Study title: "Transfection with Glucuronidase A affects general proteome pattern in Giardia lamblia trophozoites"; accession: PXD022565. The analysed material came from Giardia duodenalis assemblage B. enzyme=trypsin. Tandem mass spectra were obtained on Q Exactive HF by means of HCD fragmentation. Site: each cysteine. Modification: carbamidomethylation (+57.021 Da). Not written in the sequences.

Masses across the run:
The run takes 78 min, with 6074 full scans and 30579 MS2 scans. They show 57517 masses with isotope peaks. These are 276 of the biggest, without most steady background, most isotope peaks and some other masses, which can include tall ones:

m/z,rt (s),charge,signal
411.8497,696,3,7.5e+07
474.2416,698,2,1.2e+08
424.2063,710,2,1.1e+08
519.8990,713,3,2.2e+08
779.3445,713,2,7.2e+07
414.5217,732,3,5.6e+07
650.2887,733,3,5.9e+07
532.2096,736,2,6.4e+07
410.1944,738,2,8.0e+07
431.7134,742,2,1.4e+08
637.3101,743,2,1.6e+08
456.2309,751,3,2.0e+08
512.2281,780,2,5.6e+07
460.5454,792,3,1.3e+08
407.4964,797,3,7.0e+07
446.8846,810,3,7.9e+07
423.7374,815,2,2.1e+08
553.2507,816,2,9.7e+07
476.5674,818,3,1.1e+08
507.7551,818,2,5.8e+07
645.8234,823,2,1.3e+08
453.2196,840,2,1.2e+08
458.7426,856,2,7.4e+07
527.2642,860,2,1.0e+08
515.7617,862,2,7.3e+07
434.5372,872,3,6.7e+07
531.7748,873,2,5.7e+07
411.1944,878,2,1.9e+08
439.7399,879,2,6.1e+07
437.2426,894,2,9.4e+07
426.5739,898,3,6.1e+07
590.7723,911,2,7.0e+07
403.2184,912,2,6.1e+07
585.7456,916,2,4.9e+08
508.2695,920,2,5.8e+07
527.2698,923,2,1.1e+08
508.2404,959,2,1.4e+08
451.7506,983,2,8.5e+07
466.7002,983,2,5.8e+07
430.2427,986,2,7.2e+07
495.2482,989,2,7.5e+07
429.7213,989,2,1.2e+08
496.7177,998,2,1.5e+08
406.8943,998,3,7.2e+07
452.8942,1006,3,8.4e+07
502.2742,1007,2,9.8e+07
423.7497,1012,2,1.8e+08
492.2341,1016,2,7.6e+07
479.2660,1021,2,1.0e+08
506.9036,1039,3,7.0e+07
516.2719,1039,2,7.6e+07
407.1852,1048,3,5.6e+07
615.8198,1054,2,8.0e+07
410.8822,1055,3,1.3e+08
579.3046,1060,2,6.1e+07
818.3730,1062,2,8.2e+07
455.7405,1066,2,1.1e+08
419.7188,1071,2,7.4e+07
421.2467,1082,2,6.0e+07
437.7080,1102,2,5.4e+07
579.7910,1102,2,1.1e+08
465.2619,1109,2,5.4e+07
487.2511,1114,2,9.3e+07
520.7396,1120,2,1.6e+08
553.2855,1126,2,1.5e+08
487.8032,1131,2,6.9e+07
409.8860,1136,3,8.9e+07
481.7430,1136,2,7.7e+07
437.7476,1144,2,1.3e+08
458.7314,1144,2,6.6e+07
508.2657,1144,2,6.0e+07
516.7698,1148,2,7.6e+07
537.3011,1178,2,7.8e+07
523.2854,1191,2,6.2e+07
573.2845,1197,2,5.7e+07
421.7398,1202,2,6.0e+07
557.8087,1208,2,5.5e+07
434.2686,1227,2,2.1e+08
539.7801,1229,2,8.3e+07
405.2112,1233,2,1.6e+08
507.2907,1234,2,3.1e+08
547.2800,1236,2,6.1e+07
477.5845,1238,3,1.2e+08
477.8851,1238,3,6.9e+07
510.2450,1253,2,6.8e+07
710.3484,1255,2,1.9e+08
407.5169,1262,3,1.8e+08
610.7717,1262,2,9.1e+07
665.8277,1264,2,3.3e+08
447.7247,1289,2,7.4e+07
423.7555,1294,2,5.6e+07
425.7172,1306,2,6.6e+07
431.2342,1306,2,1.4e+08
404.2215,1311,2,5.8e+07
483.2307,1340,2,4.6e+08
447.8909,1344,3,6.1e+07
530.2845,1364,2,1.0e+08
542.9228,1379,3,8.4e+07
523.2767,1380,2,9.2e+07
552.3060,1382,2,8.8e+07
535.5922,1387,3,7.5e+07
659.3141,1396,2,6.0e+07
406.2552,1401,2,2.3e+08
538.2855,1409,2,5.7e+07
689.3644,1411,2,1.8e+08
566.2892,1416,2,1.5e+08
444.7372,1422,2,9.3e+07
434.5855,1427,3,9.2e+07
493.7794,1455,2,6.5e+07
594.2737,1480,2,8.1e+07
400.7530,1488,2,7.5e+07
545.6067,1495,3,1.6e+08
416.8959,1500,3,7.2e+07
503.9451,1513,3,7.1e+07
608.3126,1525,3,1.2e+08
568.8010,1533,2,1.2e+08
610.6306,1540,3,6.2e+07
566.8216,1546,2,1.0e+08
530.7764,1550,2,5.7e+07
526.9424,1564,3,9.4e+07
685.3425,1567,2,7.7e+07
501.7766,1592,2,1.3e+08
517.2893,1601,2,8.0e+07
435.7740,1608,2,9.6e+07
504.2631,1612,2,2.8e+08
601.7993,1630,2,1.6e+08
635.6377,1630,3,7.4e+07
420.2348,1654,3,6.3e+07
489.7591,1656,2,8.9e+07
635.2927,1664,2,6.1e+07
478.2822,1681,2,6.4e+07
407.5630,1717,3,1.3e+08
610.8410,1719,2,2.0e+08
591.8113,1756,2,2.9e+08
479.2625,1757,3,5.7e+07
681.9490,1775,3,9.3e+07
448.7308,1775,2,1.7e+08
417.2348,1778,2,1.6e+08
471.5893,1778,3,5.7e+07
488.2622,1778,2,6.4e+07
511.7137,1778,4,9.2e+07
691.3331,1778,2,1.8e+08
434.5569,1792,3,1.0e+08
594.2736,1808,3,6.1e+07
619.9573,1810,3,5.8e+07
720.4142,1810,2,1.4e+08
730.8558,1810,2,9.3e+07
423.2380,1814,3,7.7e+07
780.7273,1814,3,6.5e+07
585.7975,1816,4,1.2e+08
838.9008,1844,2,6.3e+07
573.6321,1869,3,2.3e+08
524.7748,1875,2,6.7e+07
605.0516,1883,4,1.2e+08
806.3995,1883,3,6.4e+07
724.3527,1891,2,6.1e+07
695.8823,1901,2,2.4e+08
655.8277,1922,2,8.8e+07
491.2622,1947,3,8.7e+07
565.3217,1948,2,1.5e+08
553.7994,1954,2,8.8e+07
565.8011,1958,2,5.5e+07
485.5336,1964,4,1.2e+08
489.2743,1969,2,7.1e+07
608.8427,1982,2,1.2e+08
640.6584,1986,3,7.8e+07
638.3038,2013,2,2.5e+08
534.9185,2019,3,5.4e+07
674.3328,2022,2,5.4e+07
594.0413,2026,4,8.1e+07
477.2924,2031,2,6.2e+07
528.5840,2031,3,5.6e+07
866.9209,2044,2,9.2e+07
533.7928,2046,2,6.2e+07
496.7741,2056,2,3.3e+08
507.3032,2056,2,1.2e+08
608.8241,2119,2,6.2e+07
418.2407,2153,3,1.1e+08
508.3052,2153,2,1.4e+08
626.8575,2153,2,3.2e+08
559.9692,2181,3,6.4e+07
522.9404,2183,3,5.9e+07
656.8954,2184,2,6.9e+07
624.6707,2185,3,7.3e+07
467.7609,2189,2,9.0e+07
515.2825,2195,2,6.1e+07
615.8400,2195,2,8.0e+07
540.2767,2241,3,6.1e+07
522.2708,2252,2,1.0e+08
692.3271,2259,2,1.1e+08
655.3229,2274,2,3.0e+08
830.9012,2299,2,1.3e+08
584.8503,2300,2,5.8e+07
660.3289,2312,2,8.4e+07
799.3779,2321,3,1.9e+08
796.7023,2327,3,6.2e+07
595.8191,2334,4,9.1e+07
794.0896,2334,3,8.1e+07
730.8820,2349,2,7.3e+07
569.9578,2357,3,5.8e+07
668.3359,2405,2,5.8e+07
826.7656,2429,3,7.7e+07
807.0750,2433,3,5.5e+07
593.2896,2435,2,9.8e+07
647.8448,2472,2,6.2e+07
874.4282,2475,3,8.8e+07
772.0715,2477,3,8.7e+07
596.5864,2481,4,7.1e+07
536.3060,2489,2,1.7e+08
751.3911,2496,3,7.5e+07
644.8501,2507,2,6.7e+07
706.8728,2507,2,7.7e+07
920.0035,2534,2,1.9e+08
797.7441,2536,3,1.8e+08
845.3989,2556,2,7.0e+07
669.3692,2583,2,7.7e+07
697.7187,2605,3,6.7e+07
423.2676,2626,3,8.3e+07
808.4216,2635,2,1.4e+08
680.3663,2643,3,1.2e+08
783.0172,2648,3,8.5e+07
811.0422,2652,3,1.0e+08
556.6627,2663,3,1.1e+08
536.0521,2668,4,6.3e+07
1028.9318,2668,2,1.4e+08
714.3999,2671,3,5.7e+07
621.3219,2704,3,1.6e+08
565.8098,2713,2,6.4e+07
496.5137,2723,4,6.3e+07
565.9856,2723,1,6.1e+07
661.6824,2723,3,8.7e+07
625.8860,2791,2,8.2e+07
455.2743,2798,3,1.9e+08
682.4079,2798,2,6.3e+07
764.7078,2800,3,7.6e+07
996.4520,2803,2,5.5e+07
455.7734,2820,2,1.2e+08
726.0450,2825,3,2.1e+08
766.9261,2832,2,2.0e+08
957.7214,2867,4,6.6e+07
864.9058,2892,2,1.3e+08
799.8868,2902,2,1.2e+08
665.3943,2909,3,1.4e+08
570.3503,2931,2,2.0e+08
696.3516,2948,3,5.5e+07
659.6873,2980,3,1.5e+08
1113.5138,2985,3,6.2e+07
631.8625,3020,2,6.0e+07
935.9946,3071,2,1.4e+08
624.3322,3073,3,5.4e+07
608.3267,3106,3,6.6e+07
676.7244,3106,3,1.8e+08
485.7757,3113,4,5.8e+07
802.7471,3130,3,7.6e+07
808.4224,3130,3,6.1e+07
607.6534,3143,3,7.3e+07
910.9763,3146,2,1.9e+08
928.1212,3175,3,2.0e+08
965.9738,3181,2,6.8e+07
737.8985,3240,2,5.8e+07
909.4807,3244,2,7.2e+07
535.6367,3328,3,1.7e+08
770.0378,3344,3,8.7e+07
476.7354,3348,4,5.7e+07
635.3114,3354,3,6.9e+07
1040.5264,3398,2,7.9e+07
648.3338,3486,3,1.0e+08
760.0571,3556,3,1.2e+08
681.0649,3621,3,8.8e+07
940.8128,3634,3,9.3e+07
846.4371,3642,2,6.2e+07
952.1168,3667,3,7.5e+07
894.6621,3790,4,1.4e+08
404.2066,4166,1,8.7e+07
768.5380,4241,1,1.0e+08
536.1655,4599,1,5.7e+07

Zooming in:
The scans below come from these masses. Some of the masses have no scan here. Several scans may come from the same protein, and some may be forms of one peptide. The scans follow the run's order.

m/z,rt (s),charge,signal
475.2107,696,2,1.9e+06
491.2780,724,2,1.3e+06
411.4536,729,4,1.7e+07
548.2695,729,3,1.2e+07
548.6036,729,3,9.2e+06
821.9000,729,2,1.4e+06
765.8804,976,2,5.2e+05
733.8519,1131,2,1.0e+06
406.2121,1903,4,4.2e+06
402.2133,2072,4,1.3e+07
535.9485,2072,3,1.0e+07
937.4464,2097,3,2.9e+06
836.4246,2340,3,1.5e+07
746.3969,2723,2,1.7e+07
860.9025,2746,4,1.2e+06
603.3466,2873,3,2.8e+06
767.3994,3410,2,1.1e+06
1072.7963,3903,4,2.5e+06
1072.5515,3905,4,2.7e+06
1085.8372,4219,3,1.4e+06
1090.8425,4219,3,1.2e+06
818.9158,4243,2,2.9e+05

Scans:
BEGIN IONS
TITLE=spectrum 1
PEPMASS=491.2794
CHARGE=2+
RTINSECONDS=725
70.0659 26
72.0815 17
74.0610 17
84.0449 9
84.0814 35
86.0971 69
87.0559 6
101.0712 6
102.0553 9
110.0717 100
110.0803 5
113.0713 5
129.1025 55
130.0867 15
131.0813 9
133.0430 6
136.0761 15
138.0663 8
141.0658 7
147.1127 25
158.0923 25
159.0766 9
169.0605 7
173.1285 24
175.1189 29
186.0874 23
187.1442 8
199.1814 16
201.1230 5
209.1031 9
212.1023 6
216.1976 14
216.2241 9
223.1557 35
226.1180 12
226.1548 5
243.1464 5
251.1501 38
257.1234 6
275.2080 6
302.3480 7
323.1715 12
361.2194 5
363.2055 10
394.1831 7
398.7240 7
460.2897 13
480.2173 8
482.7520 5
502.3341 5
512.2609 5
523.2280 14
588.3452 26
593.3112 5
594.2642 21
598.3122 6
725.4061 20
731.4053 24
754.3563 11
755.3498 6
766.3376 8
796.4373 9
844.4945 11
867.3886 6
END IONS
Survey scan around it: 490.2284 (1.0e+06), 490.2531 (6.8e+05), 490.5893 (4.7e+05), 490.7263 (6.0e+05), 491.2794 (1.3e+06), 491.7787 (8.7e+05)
Match: HLGGDLNKK
P(correct): 0.99
Ion assignments:
147.11: y1 +K
275.21: y2 +K
502.33: y4 +LN
731.41: y7 +GGD
844.49: y8 +L
251.15: b2 +HL
480.22: b5 +GGD
129.10: y1-H2O
130.09: y1-NH3
223.16: a2
84.08: immonium K-NH3
86.10: immonium L/I
87.06: immonium N
110.07: immonium H
Probable second peptide in the scan: NAAHQVSVR [z=2] - y1 175.12, b2 186.09, b3 257.12, y3 361.22, b4 394.18, y4 460.29, y5 588.35, y6 725.41, y7 796.44

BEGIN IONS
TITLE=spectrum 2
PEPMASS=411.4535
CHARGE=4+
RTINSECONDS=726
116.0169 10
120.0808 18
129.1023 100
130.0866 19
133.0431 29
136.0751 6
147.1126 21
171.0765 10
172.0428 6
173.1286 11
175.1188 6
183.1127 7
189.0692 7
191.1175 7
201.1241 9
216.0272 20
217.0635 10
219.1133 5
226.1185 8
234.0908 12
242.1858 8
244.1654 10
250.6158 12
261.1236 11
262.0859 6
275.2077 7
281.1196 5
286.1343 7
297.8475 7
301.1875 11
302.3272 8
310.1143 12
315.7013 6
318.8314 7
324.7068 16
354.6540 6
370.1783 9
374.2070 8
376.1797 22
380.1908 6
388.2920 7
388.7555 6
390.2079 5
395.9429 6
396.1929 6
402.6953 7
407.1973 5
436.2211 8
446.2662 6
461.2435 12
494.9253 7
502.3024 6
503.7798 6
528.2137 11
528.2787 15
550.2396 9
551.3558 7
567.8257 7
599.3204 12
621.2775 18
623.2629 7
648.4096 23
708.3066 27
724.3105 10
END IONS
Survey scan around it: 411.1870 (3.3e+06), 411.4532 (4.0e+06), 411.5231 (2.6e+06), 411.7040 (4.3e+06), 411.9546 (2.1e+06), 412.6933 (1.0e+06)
Match: CTSCKDDKPYLKK
P(correct): 0.99
Ion assignments:
147.11: y1 +K
275.21: y2 +K
388.29: y3 +L
551.36: y4 +Y
648.41: y5 +P
324.71: y5 2+
388.76: y6 2+ +K
446.27: y7 2+ +D
297.85: y7 3+
503.78: y8 2+ +D
567.83: y9 2+ +K
461.24: y11 3+ +SC
494.93: y12 3+ +T
262.09: b2 +CT
129.10: y1-H2O
130.09: y1-NH3
133.04: a1
234.09: a2
407.20: p-NH3 4+
374.21: int PYL
502.30: int KPYL
136.08: immonium Y

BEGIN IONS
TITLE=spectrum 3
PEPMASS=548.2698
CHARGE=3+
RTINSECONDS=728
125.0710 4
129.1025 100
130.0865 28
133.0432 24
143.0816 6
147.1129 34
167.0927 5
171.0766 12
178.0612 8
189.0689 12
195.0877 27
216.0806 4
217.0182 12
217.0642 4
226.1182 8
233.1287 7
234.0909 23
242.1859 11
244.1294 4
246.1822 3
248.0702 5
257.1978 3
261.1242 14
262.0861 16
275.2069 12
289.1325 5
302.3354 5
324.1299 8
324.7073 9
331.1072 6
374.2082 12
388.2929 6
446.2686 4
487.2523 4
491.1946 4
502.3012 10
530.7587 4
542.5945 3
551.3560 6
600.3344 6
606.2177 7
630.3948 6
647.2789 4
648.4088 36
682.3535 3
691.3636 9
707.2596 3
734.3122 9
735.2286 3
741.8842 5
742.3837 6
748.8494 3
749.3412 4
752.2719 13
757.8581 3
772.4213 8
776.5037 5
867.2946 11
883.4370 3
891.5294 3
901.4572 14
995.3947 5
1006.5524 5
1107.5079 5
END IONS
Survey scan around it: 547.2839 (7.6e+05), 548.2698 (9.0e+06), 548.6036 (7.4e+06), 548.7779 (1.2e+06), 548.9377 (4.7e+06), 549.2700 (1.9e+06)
Same neutral mass as scan 2, in a different charge state and at about the same time. Recurring here: scan 2's b2, y1, y2, y3, y4, y5, y5 2+ and y7 2+.
Match: CTSCKDDKPYLKK
P(correct): 0.99
Ion assignments:
147.11: y1 +K
275.21: y2 +K
388.29: y3 +L
551.36: y4 +Y
648.41: y5 +P
324.71: y5 2+
776.50: y6 +K
891.53: y7 +D
446.27: y7 2+
1006.55: y8 +D
691.36: y11 2+ +SCK
741.88: y12 2+ +T
262.09: b2 +CT
752.27: b6
867.29: b7 +D
995.39: b8 +K
748.85: b12 2+
129.10: y1-H2O
130.09: y1-NH3
257.20: y2-H2O
682.35: y11-H2O 2+
331.11: b3-H2O
133.04: a1
234.09: a2
542.59: p-NH3 3+
233.13: int PY-CO
242.19: int LK
244.13: int KD
248.07: int SC
261.12: int PY
289.13: int CK
374.21: int PYL
487.25: int KDDK
491.19: int SCKD
502.30: int KPYL
742.38: y12 2+ isotope

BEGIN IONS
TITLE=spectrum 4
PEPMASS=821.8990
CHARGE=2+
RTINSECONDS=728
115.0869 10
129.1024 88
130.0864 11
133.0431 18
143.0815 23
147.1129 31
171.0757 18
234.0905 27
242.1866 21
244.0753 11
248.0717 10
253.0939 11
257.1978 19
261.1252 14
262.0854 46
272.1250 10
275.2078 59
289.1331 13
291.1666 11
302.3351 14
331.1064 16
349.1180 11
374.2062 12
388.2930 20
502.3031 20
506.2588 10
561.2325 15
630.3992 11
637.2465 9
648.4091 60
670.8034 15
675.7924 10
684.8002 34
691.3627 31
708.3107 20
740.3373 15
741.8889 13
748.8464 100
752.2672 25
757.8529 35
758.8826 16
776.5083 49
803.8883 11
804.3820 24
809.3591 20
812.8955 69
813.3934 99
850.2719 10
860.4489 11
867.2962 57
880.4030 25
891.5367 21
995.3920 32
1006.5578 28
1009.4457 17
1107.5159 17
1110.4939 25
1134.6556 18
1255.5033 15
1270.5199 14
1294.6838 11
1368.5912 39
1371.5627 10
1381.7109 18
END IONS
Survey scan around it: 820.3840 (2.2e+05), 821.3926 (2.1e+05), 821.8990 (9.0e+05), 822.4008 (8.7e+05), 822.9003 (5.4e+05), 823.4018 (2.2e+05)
Same neutral mass as scan 2, in a different charge state and at about the same time. Shared peaks include that scan's b2, y1, y2, y3 and y5.
Match: CTSCKDDKPYLKK
P(correct): 0.99
Ion assignments:
147.11: y1 +K
275.21: y2 +K
388.29: y3 +L
648.41: y5 +PY
776.51: y6 +K
891.54: y7 +D
1006.56: y8 +D
1134.66: y9 +K
1294.68: y10 +C
1381.71: y11 +S
691.36: y11 2+
741.89: y12 2+ +T
262.09: b2 +CT
349.12: b3 +S
637.25: b5 +CK
752.27: b6 +D
867.30: b7 +D
995.39: b8 +K
1255.50: b10 +PY
1368.59: b11 +L
684.80: b11 2+
748.85: b12 2+ +K
129.10: y1-H2O
130.09: y1-NH3
257.20: y2-H2O
244.08: b2-H2O
331.11: b3-H2O
850.27: b7-NH3
675.79: b11-H2O 2+
740.34: b12-NH3 2+
133.04: a1
234.09: a2
812.90: p-H2O 2+
813.39: p-NH3 2+
242.19: int LK
248.07: int SC
261.13: int PY
289.13: int CK
374.21: int PYL
502.30: int KPYL

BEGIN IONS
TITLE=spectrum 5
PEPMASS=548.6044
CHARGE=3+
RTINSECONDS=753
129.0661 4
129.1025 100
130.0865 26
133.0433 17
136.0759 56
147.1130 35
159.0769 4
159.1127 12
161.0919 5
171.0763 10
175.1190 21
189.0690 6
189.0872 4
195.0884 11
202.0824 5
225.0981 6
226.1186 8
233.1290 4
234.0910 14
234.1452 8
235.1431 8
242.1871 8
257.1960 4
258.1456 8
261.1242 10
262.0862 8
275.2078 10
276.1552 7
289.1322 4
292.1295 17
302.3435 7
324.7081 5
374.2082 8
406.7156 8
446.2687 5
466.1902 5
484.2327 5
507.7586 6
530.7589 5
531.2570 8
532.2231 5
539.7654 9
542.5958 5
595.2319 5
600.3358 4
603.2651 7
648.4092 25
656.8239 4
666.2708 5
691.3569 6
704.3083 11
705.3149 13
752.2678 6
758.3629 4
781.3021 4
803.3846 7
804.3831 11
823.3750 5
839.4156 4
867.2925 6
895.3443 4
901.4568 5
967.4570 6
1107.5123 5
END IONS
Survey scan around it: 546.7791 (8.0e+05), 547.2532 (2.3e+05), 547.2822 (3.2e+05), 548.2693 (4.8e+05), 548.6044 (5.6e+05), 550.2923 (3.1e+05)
Match: CTSCKDDKPYLKK picked at isotope +1
P(correct): 0.99
Ion assignments:
147.11: y1 +K
275.21: y2 +K
648.41: y5 +PYL
324.71: y5 2+
446.27: y7 2+ +DK
691.36: y11 2+
262.09: b2 +CT
752.27: b6
867.29: b7 +D
129.10: y1-H2O
130.09: y1-NH3
257.20: y2-H2O
133.04: a1
234.09: a2
542.60: p-NH3 3+
374.21: int PYL
136.08: immonium Y

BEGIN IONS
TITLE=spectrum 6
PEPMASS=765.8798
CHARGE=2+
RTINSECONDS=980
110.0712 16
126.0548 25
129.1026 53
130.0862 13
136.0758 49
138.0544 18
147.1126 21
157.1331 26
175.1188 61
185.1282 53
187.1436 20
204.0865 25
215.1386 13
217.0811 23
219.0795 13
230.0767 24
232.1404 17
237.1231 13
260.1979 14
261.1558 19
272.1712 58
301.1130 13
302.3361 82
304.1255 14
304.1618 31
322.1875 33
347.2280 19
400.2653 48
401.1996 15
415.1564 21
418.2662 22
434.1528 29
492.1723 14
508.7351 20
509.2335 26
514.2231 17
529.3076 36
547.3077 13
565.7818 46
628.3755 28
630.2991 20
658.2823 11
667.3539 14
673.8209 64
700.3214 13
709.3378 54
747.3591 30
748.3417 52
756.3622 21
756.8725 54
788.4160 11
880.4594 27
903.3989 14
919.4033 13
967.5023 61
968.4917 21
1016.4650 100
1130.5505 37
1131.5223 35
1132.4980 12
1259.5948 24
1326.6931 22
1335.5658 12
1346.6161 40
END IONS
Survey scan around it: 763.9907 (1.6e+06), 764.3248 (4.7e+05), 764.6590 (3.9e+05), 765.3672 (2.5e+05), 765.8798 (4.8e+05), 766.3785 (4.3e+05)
Match: IASEYSDHVEKPR
P(correct): 0.99
Ion assignments:
175.12: y1 +R
272.17: y2 +P
400.27: y3 +K
529.31: y4 +E
628.38: y5 +V
880.46: y7 +DH
967.50: y8 +S
1130.55: y9 +Y
565.78: y9 2+
1346.62: y11 +SE
673.82: y11 2+
709.34: y12 2+ +A
185.13: b2 +IA
401.20: b4 +SE
1259.59: b11
630.30: b11 2+
157.13: a2
756.87: p-H2O 2+
217.08: int SE
110.07: immonium H
136.08: immonium Y

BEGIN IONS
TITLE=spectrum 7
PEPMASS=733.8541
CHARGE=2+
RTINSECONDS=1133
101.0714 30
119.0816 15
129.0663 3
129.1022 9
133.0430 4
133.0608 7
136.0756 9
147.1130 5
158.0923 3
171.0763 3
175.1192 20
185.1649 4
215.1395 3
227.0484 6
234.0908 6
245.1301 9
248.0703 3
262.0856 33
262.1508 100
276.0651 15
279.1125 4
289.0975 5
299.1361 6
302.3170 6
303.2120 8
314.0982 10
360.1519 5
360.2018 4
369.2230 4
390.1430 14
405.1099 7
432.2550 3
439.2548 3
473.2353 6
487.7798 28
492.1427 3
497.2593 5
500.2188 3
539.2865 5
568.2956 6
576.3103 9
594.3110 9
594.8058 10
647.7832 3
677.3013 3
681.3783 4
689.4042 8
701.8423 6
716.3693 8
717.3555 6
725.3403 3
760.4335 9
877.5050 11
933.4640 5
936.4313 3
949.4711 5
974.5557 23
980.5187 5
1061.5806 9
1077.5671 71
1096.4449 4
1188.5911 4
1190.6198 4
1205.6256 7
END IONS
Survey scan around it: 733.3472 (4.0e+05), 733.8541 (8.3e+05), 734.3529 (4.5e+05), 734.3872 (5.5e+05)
Match: TCQPGYALSADRK
P(correct): 0.99
Ion assignments:
147.11: y1 +K
303.21: y2 +R
576.31: y5 +SAD
689.40: y6 +L
760.43: y7 +A
980.52: y9 +GY
1077.57: y10 +P
539.29: y10 2+
1205.63: y11 +Q
262.09: b2 +TC
390.14: b3 +Q
129.10: y1-H2O
1188.59: y11-NH3
594.31: y11-H2O 2+
594.81: y11-NH3 2+
234.09: a2
725.34: p-NH3 2+
101.07: immonium Q
133.04: immonium C(cam)
136.08: immonium Y

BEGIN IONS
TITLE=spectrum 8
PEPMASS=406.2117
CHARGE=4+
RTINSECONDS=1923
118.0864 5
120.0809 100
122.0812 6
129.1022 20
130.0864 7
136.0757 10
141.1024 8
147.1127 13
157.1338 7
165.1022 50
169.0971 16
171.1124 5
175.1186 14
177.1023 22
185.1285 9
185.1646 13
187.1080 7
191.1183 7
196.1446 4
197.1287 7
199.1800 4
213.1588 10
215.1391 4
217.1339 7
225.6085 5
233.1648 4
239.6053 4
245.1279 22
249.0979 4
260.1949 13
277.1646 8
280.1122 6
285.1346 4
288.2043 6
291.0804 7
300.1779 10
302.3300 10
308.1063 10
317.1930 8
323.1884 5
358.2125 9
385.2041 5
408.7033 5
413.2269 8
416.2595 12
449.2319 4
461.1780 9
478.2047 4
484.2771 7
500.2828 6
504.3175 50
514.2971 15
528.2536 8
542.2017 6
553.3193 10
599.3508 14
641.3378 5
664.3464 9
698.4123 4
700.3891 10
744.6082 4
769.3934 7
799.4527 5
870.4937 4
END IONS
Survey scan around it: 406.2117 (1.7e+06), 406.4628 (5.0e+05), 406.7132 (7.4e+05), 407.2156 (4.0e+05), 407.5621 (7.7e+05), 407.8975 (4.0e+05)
Match: M[Oxidation]AGEHLPAVFHVAAR
P(correct): 0.98
Ion assignments:
175.12: y1 +R
317.19: y3 +AA
416.26: y4 +V
553.32: y5 +H
277.16: y5 2+
700.39: y6 +F
799.45: y7 +V
870.49: y8 +A
484.28: y9 2+ +P
323.19: y9 3+
542.20: b5
478.20: b5-CH4SO
120.08: immonium F

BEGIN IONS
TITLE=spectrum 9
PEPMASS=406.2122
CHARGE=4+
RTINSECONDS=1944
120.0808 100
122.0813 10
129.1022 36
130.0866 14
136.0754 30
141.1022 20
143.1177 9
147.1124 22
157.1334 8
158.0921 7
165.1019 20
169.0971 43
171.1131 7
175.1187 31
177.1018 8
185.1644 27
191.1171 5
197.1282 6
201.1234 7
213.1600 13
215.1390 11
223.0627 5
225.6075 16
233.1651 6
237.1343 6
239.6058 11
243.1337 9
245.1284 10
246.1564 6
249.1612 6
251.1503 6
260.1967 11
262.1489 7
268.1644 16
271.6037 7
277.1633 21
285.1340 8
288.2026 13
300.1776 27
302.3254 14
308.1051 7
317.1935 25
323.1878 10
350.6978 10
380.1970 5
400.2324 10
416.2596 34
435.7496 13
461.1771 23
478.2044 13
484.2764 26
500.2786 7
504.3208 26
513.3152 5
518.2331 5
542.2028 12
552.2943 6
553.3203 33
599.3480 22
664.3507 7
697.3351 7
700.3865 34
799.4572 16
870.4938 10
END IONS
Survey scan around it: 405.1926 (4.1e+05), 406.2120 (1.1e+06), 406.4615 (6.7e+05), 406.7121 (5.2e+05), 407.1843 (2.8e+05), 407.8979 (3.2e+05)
Same precursor as scan 8 and at about the same time. Recurring here: that scan's y4, y5, y5 2+, y6, y7, y8, y9 2+ and y9 3+.
Match: M[Oxidation]AGEHLPAVFHVAAR
P(correct): 0.98
Ion assignments:
175.12: y1 +R
246.16: y2 +A
317.19: y3 +A
416.26: y4 +V
553.32: y5 +H
277.16: y5 2+
700.39: y6 +F
350.70: y6 2+
799.46: y7 +V
400.23: y7 2+
870.49: y8 +A
435.75: y8 2+
484.28: y9 2+ +P
323.19: y9 3+
542.20: b5
271.60: b5 2+
158.09: y1-NH3
478.20: b5-CH4SO
141.10: int PA-CO
143.12: int AV-CO
169.10: int PA
171.11: int AV
237.13: int HV
251.15: int HL
268.16: int PAV
285.13: int FH
552.29: int PAVFH
120.08: immonium F

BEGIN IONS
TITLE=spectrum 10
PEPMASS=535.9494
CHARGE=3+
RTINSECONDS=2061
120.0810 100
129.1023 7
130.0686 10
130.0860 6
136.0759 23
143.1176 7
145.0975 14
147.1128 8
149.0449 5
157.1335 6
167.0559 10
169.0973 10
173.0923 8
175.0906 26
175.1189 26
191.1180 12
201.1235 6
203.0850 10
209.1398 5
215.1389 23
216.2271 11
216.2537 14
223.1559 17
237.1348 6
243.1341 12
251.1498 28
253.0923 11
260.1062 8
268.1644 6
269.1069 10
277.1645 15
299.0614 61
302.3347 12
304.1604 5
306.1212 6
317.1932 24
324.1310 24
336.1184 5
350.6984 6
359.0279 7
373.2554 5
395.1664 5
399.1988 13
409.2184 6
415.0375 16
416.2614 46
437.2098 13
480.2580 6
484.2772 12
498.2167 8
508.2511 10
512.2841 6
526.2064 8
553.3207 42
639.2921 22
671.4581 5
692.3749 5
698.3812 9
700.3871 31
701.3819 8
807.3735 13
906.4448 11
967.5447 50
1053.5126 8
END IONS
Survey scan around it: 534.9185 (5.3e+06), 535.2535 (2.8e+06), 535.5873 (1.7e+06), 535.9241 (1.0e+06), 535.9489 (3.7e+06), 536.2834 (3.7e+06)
Compared with scan 8, this peptide measures about 15.99 Da lighter. Shared peaks include scan 8's y1, y3, y4, y5, y5 2+, y6 and y9 2+. Moved by the same mass: that scan's b5 to 526.21.
Match: MAGEHLPAVFHVAAR
P(correct): 0.99
Ion assignments:
175.12: y1 +R
317.19: y3 +AA
416.26: y4 +V
553.32: y5 +H
277.16: y5 2+
700.39: y6 +F
350.70: y6 2+
967.54: y9 +PAV
484.28: y9 2+
203.09: b2 +MA
260.11: b3 +G
526.21: b5 +EH
639.29: b6 +L
807.37: b8 +PA
906.44: b9 +V
1053.51: b10 +F
175.09: a2
169.10: int PA
209.14: int HV-CO
223.16: int HL-CO
237.13: int HV
251.15: int HL
268.16: int PAV
306.12: int GEH-H2O
324.13: int GEH
395.17: int AGEH
120.08: immonium F

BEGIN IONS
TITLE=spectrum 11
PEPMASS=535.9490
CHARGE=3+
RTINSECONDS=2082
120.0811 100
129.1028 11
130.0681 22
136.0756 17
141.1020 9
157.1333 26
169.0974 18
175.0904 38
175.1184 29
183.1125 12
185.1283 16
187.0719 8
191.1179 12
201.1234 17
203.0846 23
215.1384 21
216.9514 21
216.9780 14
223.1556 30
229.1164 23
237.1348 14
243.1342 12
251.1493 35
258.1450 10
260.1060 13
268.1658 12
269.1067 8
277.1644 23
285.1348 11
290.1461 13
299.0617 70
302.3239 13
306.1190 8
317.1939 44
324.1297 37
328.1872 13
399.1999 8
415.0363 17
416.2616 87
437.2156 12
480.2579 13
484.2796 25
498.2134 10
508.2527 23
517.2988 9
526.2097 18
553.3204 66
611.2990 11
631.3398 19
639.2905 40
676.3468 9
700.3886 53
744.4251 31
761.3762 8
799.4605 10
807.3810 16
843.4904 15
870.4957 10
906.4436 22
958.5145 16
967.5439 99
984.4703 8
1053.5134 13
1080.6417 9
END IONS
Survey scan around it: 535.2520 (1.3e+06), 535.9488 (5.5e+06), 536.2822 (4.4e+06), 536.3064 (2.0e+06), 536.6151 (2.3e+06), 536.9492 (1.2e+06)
Same precursor as scan 10 and at about the same time. The peaks in common include scan 10's y1, y3, y4, y5, y5 2+, y6, y9 and y9 2+.
Match: MAGEHLPAVFHVAAR
P(correct): 0.99
Ion assignments:
175.12: y1 +R
317.19: y3 +AA
416.26: y4 +V
553.32: y5 +H
277.16: y5 2+
700.39: y6 +F
799.46: y7 +V
870.50: y8 +A
967.54: y9 +P
484.28: y9 2+
1080.64: y10 +L
203.08: b2 +MA
260.11: b3 +G
526.21: b5 +EH
639.29: b6 +L
807.38: b8 +PA
906.44: b9 +V
1053.51: b10 +F
175.09: a2
498.21: a5
611.30: a6
141.10: int PA-CO
169.10: int PA
187.07: int GE
223.16: int HL-CO
237.13: int HV
251.15: int HL
268.17: int PAV
285.13: int FH
306.12: int GEH-H2O
324.13: int GEH
437.22: int GEHL
120.08: immonium F

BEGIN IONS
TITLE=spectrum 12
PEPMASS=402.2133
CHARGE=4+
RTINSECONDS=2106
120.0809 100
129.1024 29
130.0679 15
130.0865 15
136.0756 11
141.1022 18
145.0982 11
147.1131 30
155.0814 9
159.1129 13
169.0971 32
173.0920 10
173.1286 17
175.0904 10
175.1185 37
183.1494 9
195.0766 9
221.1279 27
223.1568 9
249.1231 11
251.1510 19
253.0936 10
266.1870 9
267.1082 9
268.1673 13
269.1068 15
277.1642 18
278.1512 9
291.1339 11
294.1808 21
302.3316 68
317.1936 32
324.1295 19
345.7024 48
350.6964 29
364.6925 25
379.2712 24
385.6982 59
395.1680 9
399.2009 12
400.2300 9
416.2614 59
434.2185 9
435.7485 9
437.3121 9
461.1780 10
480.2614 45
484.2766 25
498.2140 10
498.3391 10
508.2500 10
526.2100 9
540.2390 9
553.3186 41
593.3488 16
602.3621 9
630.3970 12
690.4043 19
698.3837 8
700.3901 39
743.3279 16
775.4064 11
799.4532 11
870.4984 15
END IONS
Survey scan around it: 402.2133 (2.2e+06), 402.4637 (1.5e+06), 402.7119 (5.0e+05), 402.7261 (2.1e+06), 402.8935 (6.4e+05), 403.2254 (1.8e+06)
The same neutral mass as scan 11, at another charge and at about the same time. The peaks in common include that scan's y3, y4, y5, y5 2+, y6, y7, y8 and y9 2+.
Match: MAGEHLPAVFHVAAR
P(correct): 0.99
Ion assignments:
175.12: y1 +R
317.19: y3 +AA
416.26: y4 +V
553.32: y5 +H
277.16: y5 2+
700.39: y6 +F
350.70: y6 2+
799.45: y7 +V
400.23: y7 2+
870.50: y8 +A
435.75: y8 2+
484.28: y9 2+ +P
526.21: b5
175.09: a2
498.21: a5
268.17: int PAV
324.13: int GEH
395.17: int AGEH
120.08: immonium F

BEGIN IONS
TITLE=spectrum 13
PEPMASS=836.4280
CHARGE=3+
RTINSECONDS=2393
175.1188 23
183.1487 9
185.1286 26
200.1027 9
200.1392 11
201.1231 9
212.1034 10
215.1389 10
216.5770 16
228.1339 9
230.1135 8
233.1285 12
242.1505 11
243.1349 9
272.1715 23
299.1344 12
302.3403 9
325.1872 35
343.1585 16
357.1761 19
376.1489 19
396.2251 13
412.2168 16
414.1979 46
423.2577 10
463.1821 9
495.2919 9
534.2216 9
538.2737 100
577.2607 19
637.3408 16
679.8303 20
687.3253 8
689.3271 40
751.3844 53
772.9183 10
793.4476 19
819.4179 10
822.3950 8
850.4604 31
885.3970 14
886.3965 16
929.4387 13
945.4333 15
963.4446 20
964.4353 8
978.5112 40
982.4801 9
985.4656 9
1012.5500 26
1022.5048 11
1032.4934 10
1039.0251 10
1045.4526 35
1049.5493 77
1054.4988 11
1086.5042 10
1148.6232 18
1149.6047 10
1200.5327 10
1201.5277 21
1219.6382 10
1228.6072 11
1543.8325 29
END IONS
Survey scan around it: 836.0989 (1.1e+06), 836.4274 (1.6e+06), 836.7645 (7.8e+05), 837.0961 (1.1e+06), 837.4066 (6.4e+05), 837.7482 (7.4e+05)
Match: IAGTSPYDSAPLNAVAQVNVPHER picked at isotope +1
P(correct): 0.99
Protein: Chromosome segregation protein SMC/ coiled-coil protein (QR46_2303, A0A132NUH8)
Ion assignments:
175.12: y1 +R
538.27: y4 +PHE
637.34: y5 +V
751.38: y6 +N
850.46: y7 +V
978.51: y8 +Q
1049.55: y9 +A
1148.62: y10 +V
1543.83: y14
1039.03: y19 2+
185.13: b2 +IA
242.15: b3 +G
963.44: b10
325.19: b4-H2O
412.22: b5-H2O
945.43: b10-H2O
200.10: int AQ
200.14: int LN-CO
212.10: int AGT-H2O
228.13: int LN
230.11: int AGT
343.16: int GTSP
376.15: int PYD
396.23: int APLN
463.18: int SPYD
495.29: int PLNAV
534.22: int PYDSA

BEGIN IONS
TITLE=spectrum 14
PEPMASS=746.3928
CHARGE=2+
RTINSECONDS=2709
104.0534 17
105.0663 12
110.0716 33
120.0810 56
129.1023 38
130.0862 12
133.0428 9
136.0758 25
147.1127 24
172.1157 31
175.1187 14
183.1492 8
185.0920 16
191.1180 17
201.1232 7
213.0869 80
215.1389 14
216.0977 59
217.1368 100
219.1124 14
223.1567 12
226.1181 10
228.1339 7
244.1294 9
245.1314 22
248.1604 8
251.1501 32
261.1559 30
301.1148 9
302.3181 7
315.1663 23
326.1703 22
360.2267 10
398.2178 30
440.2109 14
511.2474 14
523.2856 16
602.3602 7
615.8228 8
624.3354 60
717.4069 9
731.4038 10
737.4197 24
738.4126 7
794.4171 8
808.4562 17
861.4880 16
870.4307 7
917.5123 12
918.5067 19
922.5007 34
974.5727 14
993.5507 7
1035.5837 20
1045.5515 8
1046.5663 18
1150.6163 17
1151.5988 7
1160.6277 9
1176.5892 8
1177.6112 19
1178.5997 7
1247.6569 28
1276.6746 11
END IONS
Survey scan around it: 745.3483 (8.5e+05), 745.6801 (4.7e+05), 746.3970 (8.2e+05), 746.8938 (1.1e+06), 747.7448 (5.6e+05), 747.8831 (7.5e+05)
Match: MLPDINALTYVNK
P(correct): 0.90
Ion assignments:
147.11: y1 +K
261.16: y2 +N
360.23: y3 +V
523.29: y4 +Y
624.34: y5 +T
737.42: y6 +L
808.46: y7 +A
922.50: y8 +N
1035.58: y9 +I
1150.62: y10 +D
1247.66: y11 +P
245.13: b2 +ML
129.10: y1-H2O
130.09: y1-NH3
244.13: y2-NH3
615.82: y11-NH3 2+
217.14: a2
326.17: int LPD
440.21: int PDIN
511.25: int PDINA
104.05: immonium M
136.08: immonium Y

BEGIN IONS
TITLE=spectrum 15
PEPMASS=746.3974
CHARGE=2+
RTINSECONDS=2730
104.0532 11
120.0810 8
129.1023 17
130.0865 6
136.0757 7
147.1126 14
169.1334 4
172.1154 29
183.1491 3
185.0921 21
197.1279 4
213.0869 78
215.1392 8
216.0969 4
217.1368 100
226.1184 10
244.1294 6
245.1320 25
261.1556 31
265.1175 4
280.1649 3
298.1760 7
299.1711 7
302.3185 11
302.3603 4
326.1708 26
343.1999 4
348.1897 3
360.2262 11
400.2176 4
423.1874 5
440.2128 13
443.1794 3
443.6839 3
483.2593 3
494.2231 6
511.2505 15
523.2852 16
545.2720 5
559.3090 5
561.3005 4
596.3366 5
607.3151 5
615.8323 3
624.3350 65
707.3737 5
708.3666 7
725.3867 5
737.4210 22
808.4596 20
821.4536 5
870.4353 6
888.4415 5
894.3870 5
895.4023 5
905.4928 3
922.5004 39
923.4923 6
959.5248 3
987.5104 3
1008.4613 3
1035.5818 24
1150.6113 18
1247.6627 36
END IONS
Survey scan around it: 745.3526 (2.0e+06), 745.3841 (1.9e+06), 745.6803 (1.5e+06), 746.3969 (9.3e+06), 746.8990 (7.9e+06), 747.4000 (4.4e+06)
Same precursor as scan 14 and at about the same time. The peaks in common include scan 14's y4, y5, y6, y7, y8, y9, y10 and y11.
Match: MLPDINALTYVNK
P(correct): 0.99
Ion assignments:
147.11: y1 +K
261.16: y2 +N
360.23: y3 +V
523.29: y4 +Y
624.34: y5 +T
737.42: y6 +L
808.46: y7 +A
922.50: y8 +N
1035.58: y9 +I
1150.61: y10 +D
1247.66: y11 +P
245.13: b2 +ML
129.10: y1-H2O
130.09: y1-NH3
244.13: y2-NH3
343.20: y3-NH3
607.32: y5-NH3
217.14: a2
185.09: int PD-CO
197.13: int LT-H2O
213.09: int PD
215.14: int LT
265.12: int TY
299.17: int INA
326.17: int LPD
400.22: int NALT
440.21: int PDIN
511.25: int PDINA
104.05: immonium M
136.08: immonium Y

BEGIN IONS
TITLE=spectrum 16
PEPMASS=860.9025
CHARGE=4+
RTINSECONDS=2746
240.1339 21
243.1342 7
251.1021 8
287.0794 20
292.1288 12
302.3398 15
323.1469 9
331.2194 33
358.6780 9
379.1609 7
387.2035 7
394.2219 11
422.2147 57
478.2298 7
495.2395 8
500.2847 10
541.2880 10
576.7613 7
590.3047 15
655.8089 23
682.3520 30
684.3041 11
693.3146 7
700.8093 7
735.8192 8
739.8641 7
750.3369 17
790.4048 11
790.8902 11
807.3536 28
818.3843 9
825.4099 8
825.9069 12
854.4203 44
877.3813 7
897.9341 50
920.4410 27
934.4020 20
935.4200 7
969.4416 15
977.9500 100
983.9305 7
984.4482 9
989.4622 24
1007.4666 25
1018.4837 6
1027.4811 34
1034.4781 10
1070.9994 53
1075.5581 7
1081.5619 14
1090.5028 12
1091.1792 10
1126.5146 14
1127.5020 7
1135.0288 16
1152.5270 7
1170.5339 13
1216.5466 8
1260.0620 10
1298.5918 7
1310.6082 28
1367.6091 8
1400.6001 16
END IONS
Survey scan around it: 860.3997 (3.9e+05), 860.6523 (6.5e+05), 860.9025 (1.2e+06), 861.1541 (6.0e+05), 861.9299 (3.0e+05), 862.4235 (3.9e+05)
Match: HANVPACGLSYQSVCSGATDAAEAVAIEYDRR picked at isotope +2
P(correct): 0.99
Ion assignments:
331.22: y2 +RR
682.35: y12 2+
739.86: y13 2+ +D
825.91: y15 2+ +AT
854.42: y16 2+ +G
897.93: y17 2+ +S
977.95: y18 2+ +C
1027.48: y19 2+ +V
1071.00: y20 2+ +S
1135.03: y21 2+ +Q
323.15: b3 +HAN
422.21: b4 +V
590.30: b6 +PA
750.34: b7 +C
807.35: b8 +G
920.44: b9 +L
1007.47: b10 +S
1170.53: b11 +Y
1298.59: b12 +Q
693.31: b13 2+ +S
1075.56: y9-NH3
969.44: y18-NH3 2+
1018.48: y19-H2O 2+
1126.51: y21-NH3 2+
989.46: b10-H2O
495.24: b10-H2O 2+
1152.53: b11-H2O
576.76: b11-H2O 2+
1367.61: b13-H2O
394.22: a4
243.13: int IE
251.10: int SY
292.13: int YQ
379.16: int SYQ
478.23: int YQSV

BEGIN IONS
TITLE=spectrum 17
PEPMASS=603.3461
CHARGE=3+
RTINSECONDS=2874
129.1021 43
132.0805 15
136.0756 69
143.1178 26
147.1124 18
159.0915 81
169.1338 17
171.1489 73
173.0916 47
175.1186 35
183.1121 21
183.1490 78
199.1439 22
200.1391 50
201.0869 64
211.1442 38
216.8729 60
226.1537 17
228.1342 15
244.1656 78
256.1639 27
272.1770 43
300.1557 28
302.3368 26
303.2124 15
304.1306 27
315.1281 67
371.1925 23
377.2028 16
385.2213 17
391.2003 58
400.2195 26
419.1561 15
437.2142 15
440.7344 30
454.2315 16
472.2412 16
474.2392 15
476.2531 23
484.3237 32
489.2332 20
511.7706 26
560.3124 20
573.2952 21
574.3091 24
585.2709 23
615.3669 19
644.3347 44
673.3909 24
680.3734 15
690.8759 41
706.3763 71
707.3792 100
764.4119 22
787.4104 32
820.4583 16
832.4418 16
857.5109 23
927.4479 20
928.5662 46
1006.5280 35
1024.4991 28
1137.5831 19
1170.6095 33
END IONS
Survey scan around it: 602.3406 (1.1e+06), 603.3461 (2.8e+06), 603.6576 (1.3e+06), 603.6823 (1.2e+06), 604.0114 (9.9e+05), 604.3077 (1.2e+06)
Match: RTSLDAHVAAILSQLGR
P(correct): 0.90
Ion assignments:
175.12: y1 +R
560.31: y5
673.39: y6 +L
857.51: y8 +AI
573.30: b5
644.33: b6 +A
391.20: b7 2+ +H
440.73: b8 2+ +V
476.25: b9 2+ +A
511.77: b10 2+ +A

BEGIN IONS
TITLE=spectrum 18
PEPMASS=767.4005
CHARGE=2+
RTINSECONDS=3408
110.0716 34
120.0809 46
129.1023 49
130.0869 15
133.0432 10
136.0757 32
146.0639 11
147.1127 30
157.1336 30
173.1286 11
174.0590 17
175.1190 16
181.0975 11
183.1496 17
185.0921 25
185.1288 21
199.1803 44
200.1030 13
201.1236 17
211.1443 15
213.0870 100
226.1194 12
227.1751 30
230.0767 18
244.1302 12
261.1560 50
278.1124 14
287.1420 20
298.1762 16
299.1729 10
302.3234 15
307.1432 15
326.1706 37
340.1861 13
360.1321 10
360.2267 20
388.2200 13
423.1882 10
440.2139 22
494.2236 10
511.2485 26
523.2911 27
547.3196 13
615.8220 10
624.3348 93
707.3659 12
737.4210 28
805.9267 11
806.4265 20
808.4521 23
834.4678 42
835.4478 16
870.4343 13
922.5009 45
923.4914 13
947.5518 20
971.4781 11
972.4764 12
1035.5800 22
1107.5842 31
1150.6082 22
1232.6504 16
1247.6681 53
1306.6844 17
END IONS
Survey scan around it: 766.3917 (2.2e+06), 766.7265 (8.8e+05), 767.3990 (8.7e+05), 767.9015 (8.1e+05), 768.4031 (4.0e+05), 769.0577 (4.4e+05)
Relative to scan 15, this peptide measures about 42.01 Da heavier. The peaks in common include scan 15's y4, y5, y6, y7, y8, y9, y10 and y11. Shifted by that mass: scan 15's b2 to 287.14.
Match: [Acetyl]-MLPDINALTYVNK
P(correct): 0.99
Ion assignments:
147.11: y1 +K
261.16: y2 +N
360.23: y3 +V
523.29: y4 +Y
624.33: y5 +T
737.42: y6 +L
808.45: y7 +A
922.50: y8 +N
1035.58: y9 +I
1150.61: y10 +D
1247.67: y11 +P
174.06: b1 +[Acetyl]-M
287.14: b2 +L
129.10: y1-H2O
130.09: y1-NH3
244.13: y2-NH3
615.82: y11-NH3 2+
146.06: a1
299.17: int INA
326.17: int LPD
440.21: int PDIN
511.25: int PDINA
136.08: immonium Y

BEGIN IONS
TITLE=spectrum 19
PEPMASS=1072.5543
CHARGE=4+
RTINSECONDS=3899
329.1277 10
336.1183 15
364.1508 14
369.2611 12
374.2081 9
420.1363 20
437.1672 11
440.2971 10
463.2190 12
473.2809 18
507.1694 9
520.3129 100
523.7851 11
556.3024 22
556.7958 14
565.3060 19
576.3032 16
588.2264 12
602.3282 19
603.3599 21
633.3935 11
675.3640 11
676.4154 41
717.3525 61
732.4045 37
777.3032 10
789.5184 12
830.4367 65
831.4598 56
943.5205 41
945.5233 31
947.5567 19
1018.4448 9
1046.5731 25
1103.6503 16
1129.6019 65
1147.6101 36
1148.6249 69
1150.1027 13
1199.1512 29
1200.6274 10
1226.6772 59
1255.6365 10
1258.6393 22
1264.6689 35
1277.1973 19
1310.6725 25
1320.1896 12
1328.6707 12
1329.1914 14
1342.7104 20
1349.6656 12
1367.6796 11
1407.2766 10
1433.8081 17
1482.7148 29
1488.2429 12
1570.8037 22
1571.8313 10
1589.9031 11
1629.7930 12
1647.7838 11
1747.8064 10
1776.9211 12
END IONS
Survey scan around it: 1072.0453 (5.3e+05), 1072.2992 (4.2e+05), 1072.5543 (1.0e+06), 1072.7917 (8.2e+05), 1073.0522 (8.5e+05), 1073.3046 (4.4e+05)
Match: RLVAYEVNTTYGDFQMTPLMLAAEHGSTAAVSNLLPYLK picked at isotope +2
P(correct): 0.98
Ion assignments:
520.31: y4
633.39: y5 +L
947.56: y8 +SNL
1433.81: y14
1148.62: y22 2+
1199.15: y23 2+ +T
1264.67: y24 2+ +M
1488.24: y28 2+
369.26: b3 +RLV
440.30: b4 +A
603.36: b5 +Y
732.40: b6 +E
831.46: b7 +V
945.52: b8 +N
1046.57: b9 +T
523.79: b9 2+
1147.61: b10 +T
1310.67: b11 +Y
1367.68: b12 +G
1482.71: b13 +D
1629.79: b14 +F
1320.19: y25-NH3 2+
1129.60: b10-H2O
565.31: b10-H2O 2+
1349.67: b12-H2O
336.12: int YGD
364.15: int AYE
374.21: int LPY
437.17: int TYGD
463.22: int VAYE

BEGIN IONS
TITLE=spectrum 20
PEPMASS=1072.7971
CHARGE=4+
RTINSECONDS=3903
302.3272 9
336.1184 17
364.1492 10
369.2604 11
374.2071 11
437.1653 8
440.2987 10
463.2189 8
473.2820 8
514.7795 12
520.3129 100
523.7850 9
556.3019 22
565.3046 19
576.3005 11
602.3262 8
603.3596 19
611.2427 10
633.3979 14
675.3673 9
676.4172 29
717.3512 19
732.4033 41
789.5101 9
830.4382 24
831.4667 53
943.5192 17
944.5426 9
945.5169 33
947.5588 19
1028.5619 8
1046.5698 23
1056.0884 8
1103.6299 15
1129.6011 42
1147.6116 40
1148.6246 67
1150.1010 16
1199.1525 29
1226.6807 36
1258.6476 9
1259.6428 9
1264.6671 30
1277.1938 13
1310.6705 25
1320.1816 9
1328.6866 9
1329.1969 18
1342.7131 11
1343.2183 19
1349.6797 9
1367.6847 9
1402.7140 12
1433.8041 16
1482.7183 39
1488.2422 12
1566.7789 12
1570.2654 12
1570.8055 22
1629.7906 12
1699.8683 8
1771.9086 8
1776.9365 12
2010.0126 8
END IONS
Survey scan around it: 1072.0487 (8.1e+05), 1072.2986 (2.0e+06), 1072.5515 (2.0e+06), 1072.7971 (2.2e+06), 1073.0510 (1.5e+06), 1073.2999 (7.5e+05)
Match: RLVAYEVNTTYGDFQMTPLMLAAEHGSTAAVSNLLPYLK picked at isotope +3
P(correct): 0.90
Other candidates: RLVAYEVNTTYGDFQ[Deamidated]MTPLMLAAEHGSTAAVSNLLPYLK picked at isotope +2 0.10
The extra dalton could be deamidation or an isotope peak.
Ion assignments, taking the likeliest candidate:
520.31: y4
633.40: y5 +L
947.56: y8 +SNL
1433.80: y14
1148.62: y22 2+
1199.15: y23 2+ +T
1264.67: y24 2+ +M
1328.69: y25 2+ +Q
1488.24: y28 2+ +GDF
369.26: b3 +RLV
440.30: b4 +A
603.36: b5 +Y
732.40: b6 +E
831.47: b7 +V
945.52: b8 +N
1046.57: b9 +T
523.79: b9 2+
1147.61: b10 +T
1310.67: b11 +Y
1367.68: b12 +G
1482.72: b13 +D
1629.79: b14 +F
1320.18: y25-NH3 2+
1028.56: b9-H2O
514.78: b9-H2O 2+
1129.60: b10-H2O
565.30: b10-H2O 2+
1349.68: b12-H2O
336.12: int YGD
364.15: int AYE
374.21: int LPY
437.17: int TYGD
463.22: int VAYE
1329.20: y25 2+ isotope

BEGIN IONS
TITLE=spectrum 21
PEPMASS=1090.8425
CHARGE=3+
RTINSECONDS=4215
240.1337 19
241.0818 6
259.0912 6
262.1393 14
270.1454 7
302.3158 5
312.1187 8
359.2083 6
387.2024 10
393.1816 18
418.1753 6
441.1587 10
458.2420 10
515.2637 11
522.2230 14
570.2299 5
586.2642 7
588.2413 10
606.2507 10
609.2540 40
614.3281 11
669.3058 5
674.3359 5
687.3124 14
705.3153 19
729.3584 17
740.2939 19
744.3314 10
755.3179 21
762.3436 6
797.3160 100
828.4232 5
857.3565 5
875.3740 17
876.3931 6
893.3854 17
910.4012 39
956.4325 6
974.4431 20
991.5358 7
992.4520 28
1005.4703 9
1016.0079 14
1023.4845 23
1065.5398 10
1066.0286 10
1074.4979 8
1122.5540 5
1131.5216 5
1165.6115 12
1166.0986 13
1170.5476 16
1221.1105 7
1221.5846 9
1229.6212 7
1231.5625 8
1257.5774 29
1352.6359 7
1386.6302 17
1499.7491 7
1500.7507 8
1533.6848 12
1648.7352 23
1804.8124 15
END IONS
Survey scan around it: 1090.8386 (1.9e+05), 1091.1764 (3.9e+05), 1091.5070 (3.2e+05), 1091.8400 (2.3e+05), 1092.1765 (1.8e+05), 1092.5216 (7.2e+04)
Match: TSVCSAVGMVP[Oxidation]AAFAGVDFESFLIGMSEMDK picked at isotope +1
P(correct): 0.90
Ion assignments:
262.14: y2 +DK
393.18: y3 +M
522.22: y4 +E
609.25: y5 +S
740.29: y6 +M
797.32: y7 +G
910.40: y8 +I
1023.48: y9 +L
1170.55: y10 +F
1257.58: y11 +S
1386.63: y12 +E
1533.68: y13 +F
1648.74: y14 +D
1804.81: y16 +GV
606.25: b6
705.32: b7 +V
762.34: b8 +G
893.39: b9 +M
992.45: b10 +V
1005.47: y9-H2O
1074.50: y20-NH3 2+
270.15: b3-H2O
588.24: b6-H2O
687.31: b7-H2O
744.33: b8-H2O
875.37: b9-H2O
974.44: b10-H2O
387.20: int VGMV
418.18: int VCSA

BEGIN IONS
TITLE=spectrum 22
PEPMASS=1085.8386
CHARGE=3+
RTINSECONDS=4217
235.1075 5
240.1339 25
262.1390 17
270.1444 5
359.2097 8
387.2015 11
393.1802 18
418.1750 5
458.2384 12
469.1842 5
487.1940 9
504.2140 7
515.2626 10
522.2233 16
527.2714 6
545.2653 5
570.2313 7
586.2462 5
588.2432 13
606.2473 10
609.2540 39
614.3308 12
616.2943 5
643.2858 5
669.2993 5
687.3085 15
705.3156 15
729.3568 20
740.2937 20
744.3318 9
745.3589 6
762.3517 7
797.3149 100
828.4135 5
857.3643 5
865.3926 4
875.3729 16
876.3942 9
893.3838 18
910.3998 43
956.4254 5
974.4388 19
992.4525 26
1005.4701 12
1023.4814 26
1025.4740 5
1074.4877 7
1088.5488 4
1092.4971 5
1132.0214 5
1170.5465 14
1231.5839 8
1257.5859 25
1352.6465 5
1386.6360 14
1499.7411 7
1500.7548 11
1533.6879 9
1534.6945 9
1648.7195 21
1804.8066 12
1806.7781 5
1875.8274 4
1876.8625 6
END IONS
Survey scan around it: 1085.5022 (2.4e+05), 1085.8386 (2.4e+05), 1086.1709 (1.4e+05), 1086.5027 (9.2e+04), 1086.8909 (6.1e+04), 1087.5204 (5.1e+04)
Match: TSVCSAVGMVPAAFAGVDFESFLIGMSEMDK picked at isotope +2
P(correct): 0.99
Ion assignments:
262.14: y2 +DK
393.18: y3 +M
522.22: y4 +E
609.25: y5 +S
740.29: y6 +M
797.31: y7 +G
910.40: y8 +I
1023.48: y9 +L
1170.55: y10 +F
1257.59: y11 +S
1386.64: y12 +E
1533.69: y13 +F
1648.72: y14 +D
1804.81: y16 +GV
1875.83: y17 +A
606.25: b6
705.32: b7 +V
762.35: b8 +G
893.38: b9 +M
992.45: b10 +V
1231.58: b13 +PAA
504.21: y4-H2O
1005.47: y9-H2O
865.39: y15-H2O 2+
1074.49: y20-NH3 2+
270.14: b3-H2O
588.24: b6-H2O
687.31: b7-H2O
744.33: b8-H2O
875.37: b9-H2O
974.44: b10-H2O
235.11: int SF
240.13: int PAA
387.20: int PAAF
418.18: int VCSA
458.24: int PAAFA
515.26: int PAAFAG
1534.69: y13 isotope

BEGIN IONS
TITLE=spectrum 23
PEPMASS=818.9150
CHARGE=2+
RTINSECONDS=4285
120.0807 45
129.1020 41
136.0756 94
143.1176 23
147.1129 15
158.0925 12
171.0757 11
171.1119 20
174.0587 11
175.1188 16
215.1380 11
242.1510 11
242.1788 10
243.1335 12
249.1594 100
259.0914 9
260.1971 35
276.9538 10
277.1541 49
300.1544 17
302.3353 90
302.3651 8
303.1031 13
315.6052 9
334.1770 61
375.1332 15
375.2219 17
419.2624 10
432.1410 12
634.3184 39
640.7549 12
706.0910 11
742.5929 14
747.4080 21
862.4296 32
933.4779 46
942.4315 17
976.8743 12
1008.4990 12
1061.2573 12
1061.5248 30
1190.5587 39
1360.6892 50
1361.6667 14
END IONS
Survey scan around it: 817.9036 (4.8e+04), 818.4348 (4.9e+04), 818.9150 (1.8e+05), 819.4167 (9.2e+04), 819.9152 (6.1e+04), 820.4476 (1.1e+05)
Match: YLGLEQADICVDIK
P(correct): 0.99
Ion assignments:
147.11: y1 +K
260.20: y2 +I
375.22: y3 +D
634.32: y5 +CV
747.41: y6 +I
862.43: y7 +D
933.48: y8 +A
1061.52: y9 +Q
1190.56: y10 +E
1360.69: y12 +GL
277.15: b2 +YL
334.18: b3 +G
129.10: y1-H2O
249.16: a2
143.12: int LG-CO
171.11: int LG
215.14: int LE-CO
243.13: int LE
300.15: int GLE
375.13: int CVD
136.08: immonium Y

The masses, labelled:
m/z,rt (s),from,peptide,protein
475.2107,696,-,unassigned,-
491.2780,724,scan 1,HLGGDLNKK,-
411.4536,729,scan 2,CTSCKDDKPYLKK,-
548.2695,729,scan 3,CTSCKDDKPYLKK,-
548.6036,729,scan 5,CTSCKDDKPYLKK picked at isotope +1,-
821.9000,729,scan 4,CTSCKDDKPYLKK,-
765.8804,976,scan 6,IASEYSDHVEKPR,-
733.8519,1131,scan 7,TCQPGYALSADRK,-
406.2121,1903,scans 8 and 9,M[Oxidation]AGEHLPAVFHVAAR,-
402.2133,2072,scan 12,MAGEHLPAVFHVAAR,-
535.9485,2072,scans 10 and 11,MAGEHLPAVFHVAAR,-
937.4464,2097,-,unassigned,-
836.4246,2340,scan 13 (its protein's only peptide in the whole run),IAGTSPYDSAPLNAVAQVNVPHER picked at isotope +1,Chromosome segregation protein SMC/ coiled-coil protein (A0A132NUH8) (rests on one peptide)
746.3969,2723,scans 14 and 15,MLPDINALTYVNK,-
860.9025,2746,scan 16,HANVPACGLSYQSVCSGATDAAEAVAIEYDRR picked at isotope +2,-
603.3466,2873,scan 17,RTSLDAHVAAILSQLGR,-
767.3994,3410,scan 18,[Acetyl]-MLPDINALTYVNK,-
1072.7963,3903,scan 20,RLVAYEVNTTYGDFQMTPLMLAAEHGSTAAVSNLLPYLK picked at isotope +3,-
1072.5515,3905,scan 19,RLVAYEVNTTYGDFQMTPLMLAAEHGSTAAVSNLLPYLK picked at isotope +2,-
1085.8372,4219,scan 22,TSVCSAVGMVPAAFAGVDFESFLIGMSEMDK picked at isotope +2,-
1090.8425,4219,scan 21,TSVCSAVGMVP[Oxidation]AAFAGVDFESFLIGMSEMDK picked at isotope +1,-
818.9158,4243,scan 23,YLGLEQADICVDIK,-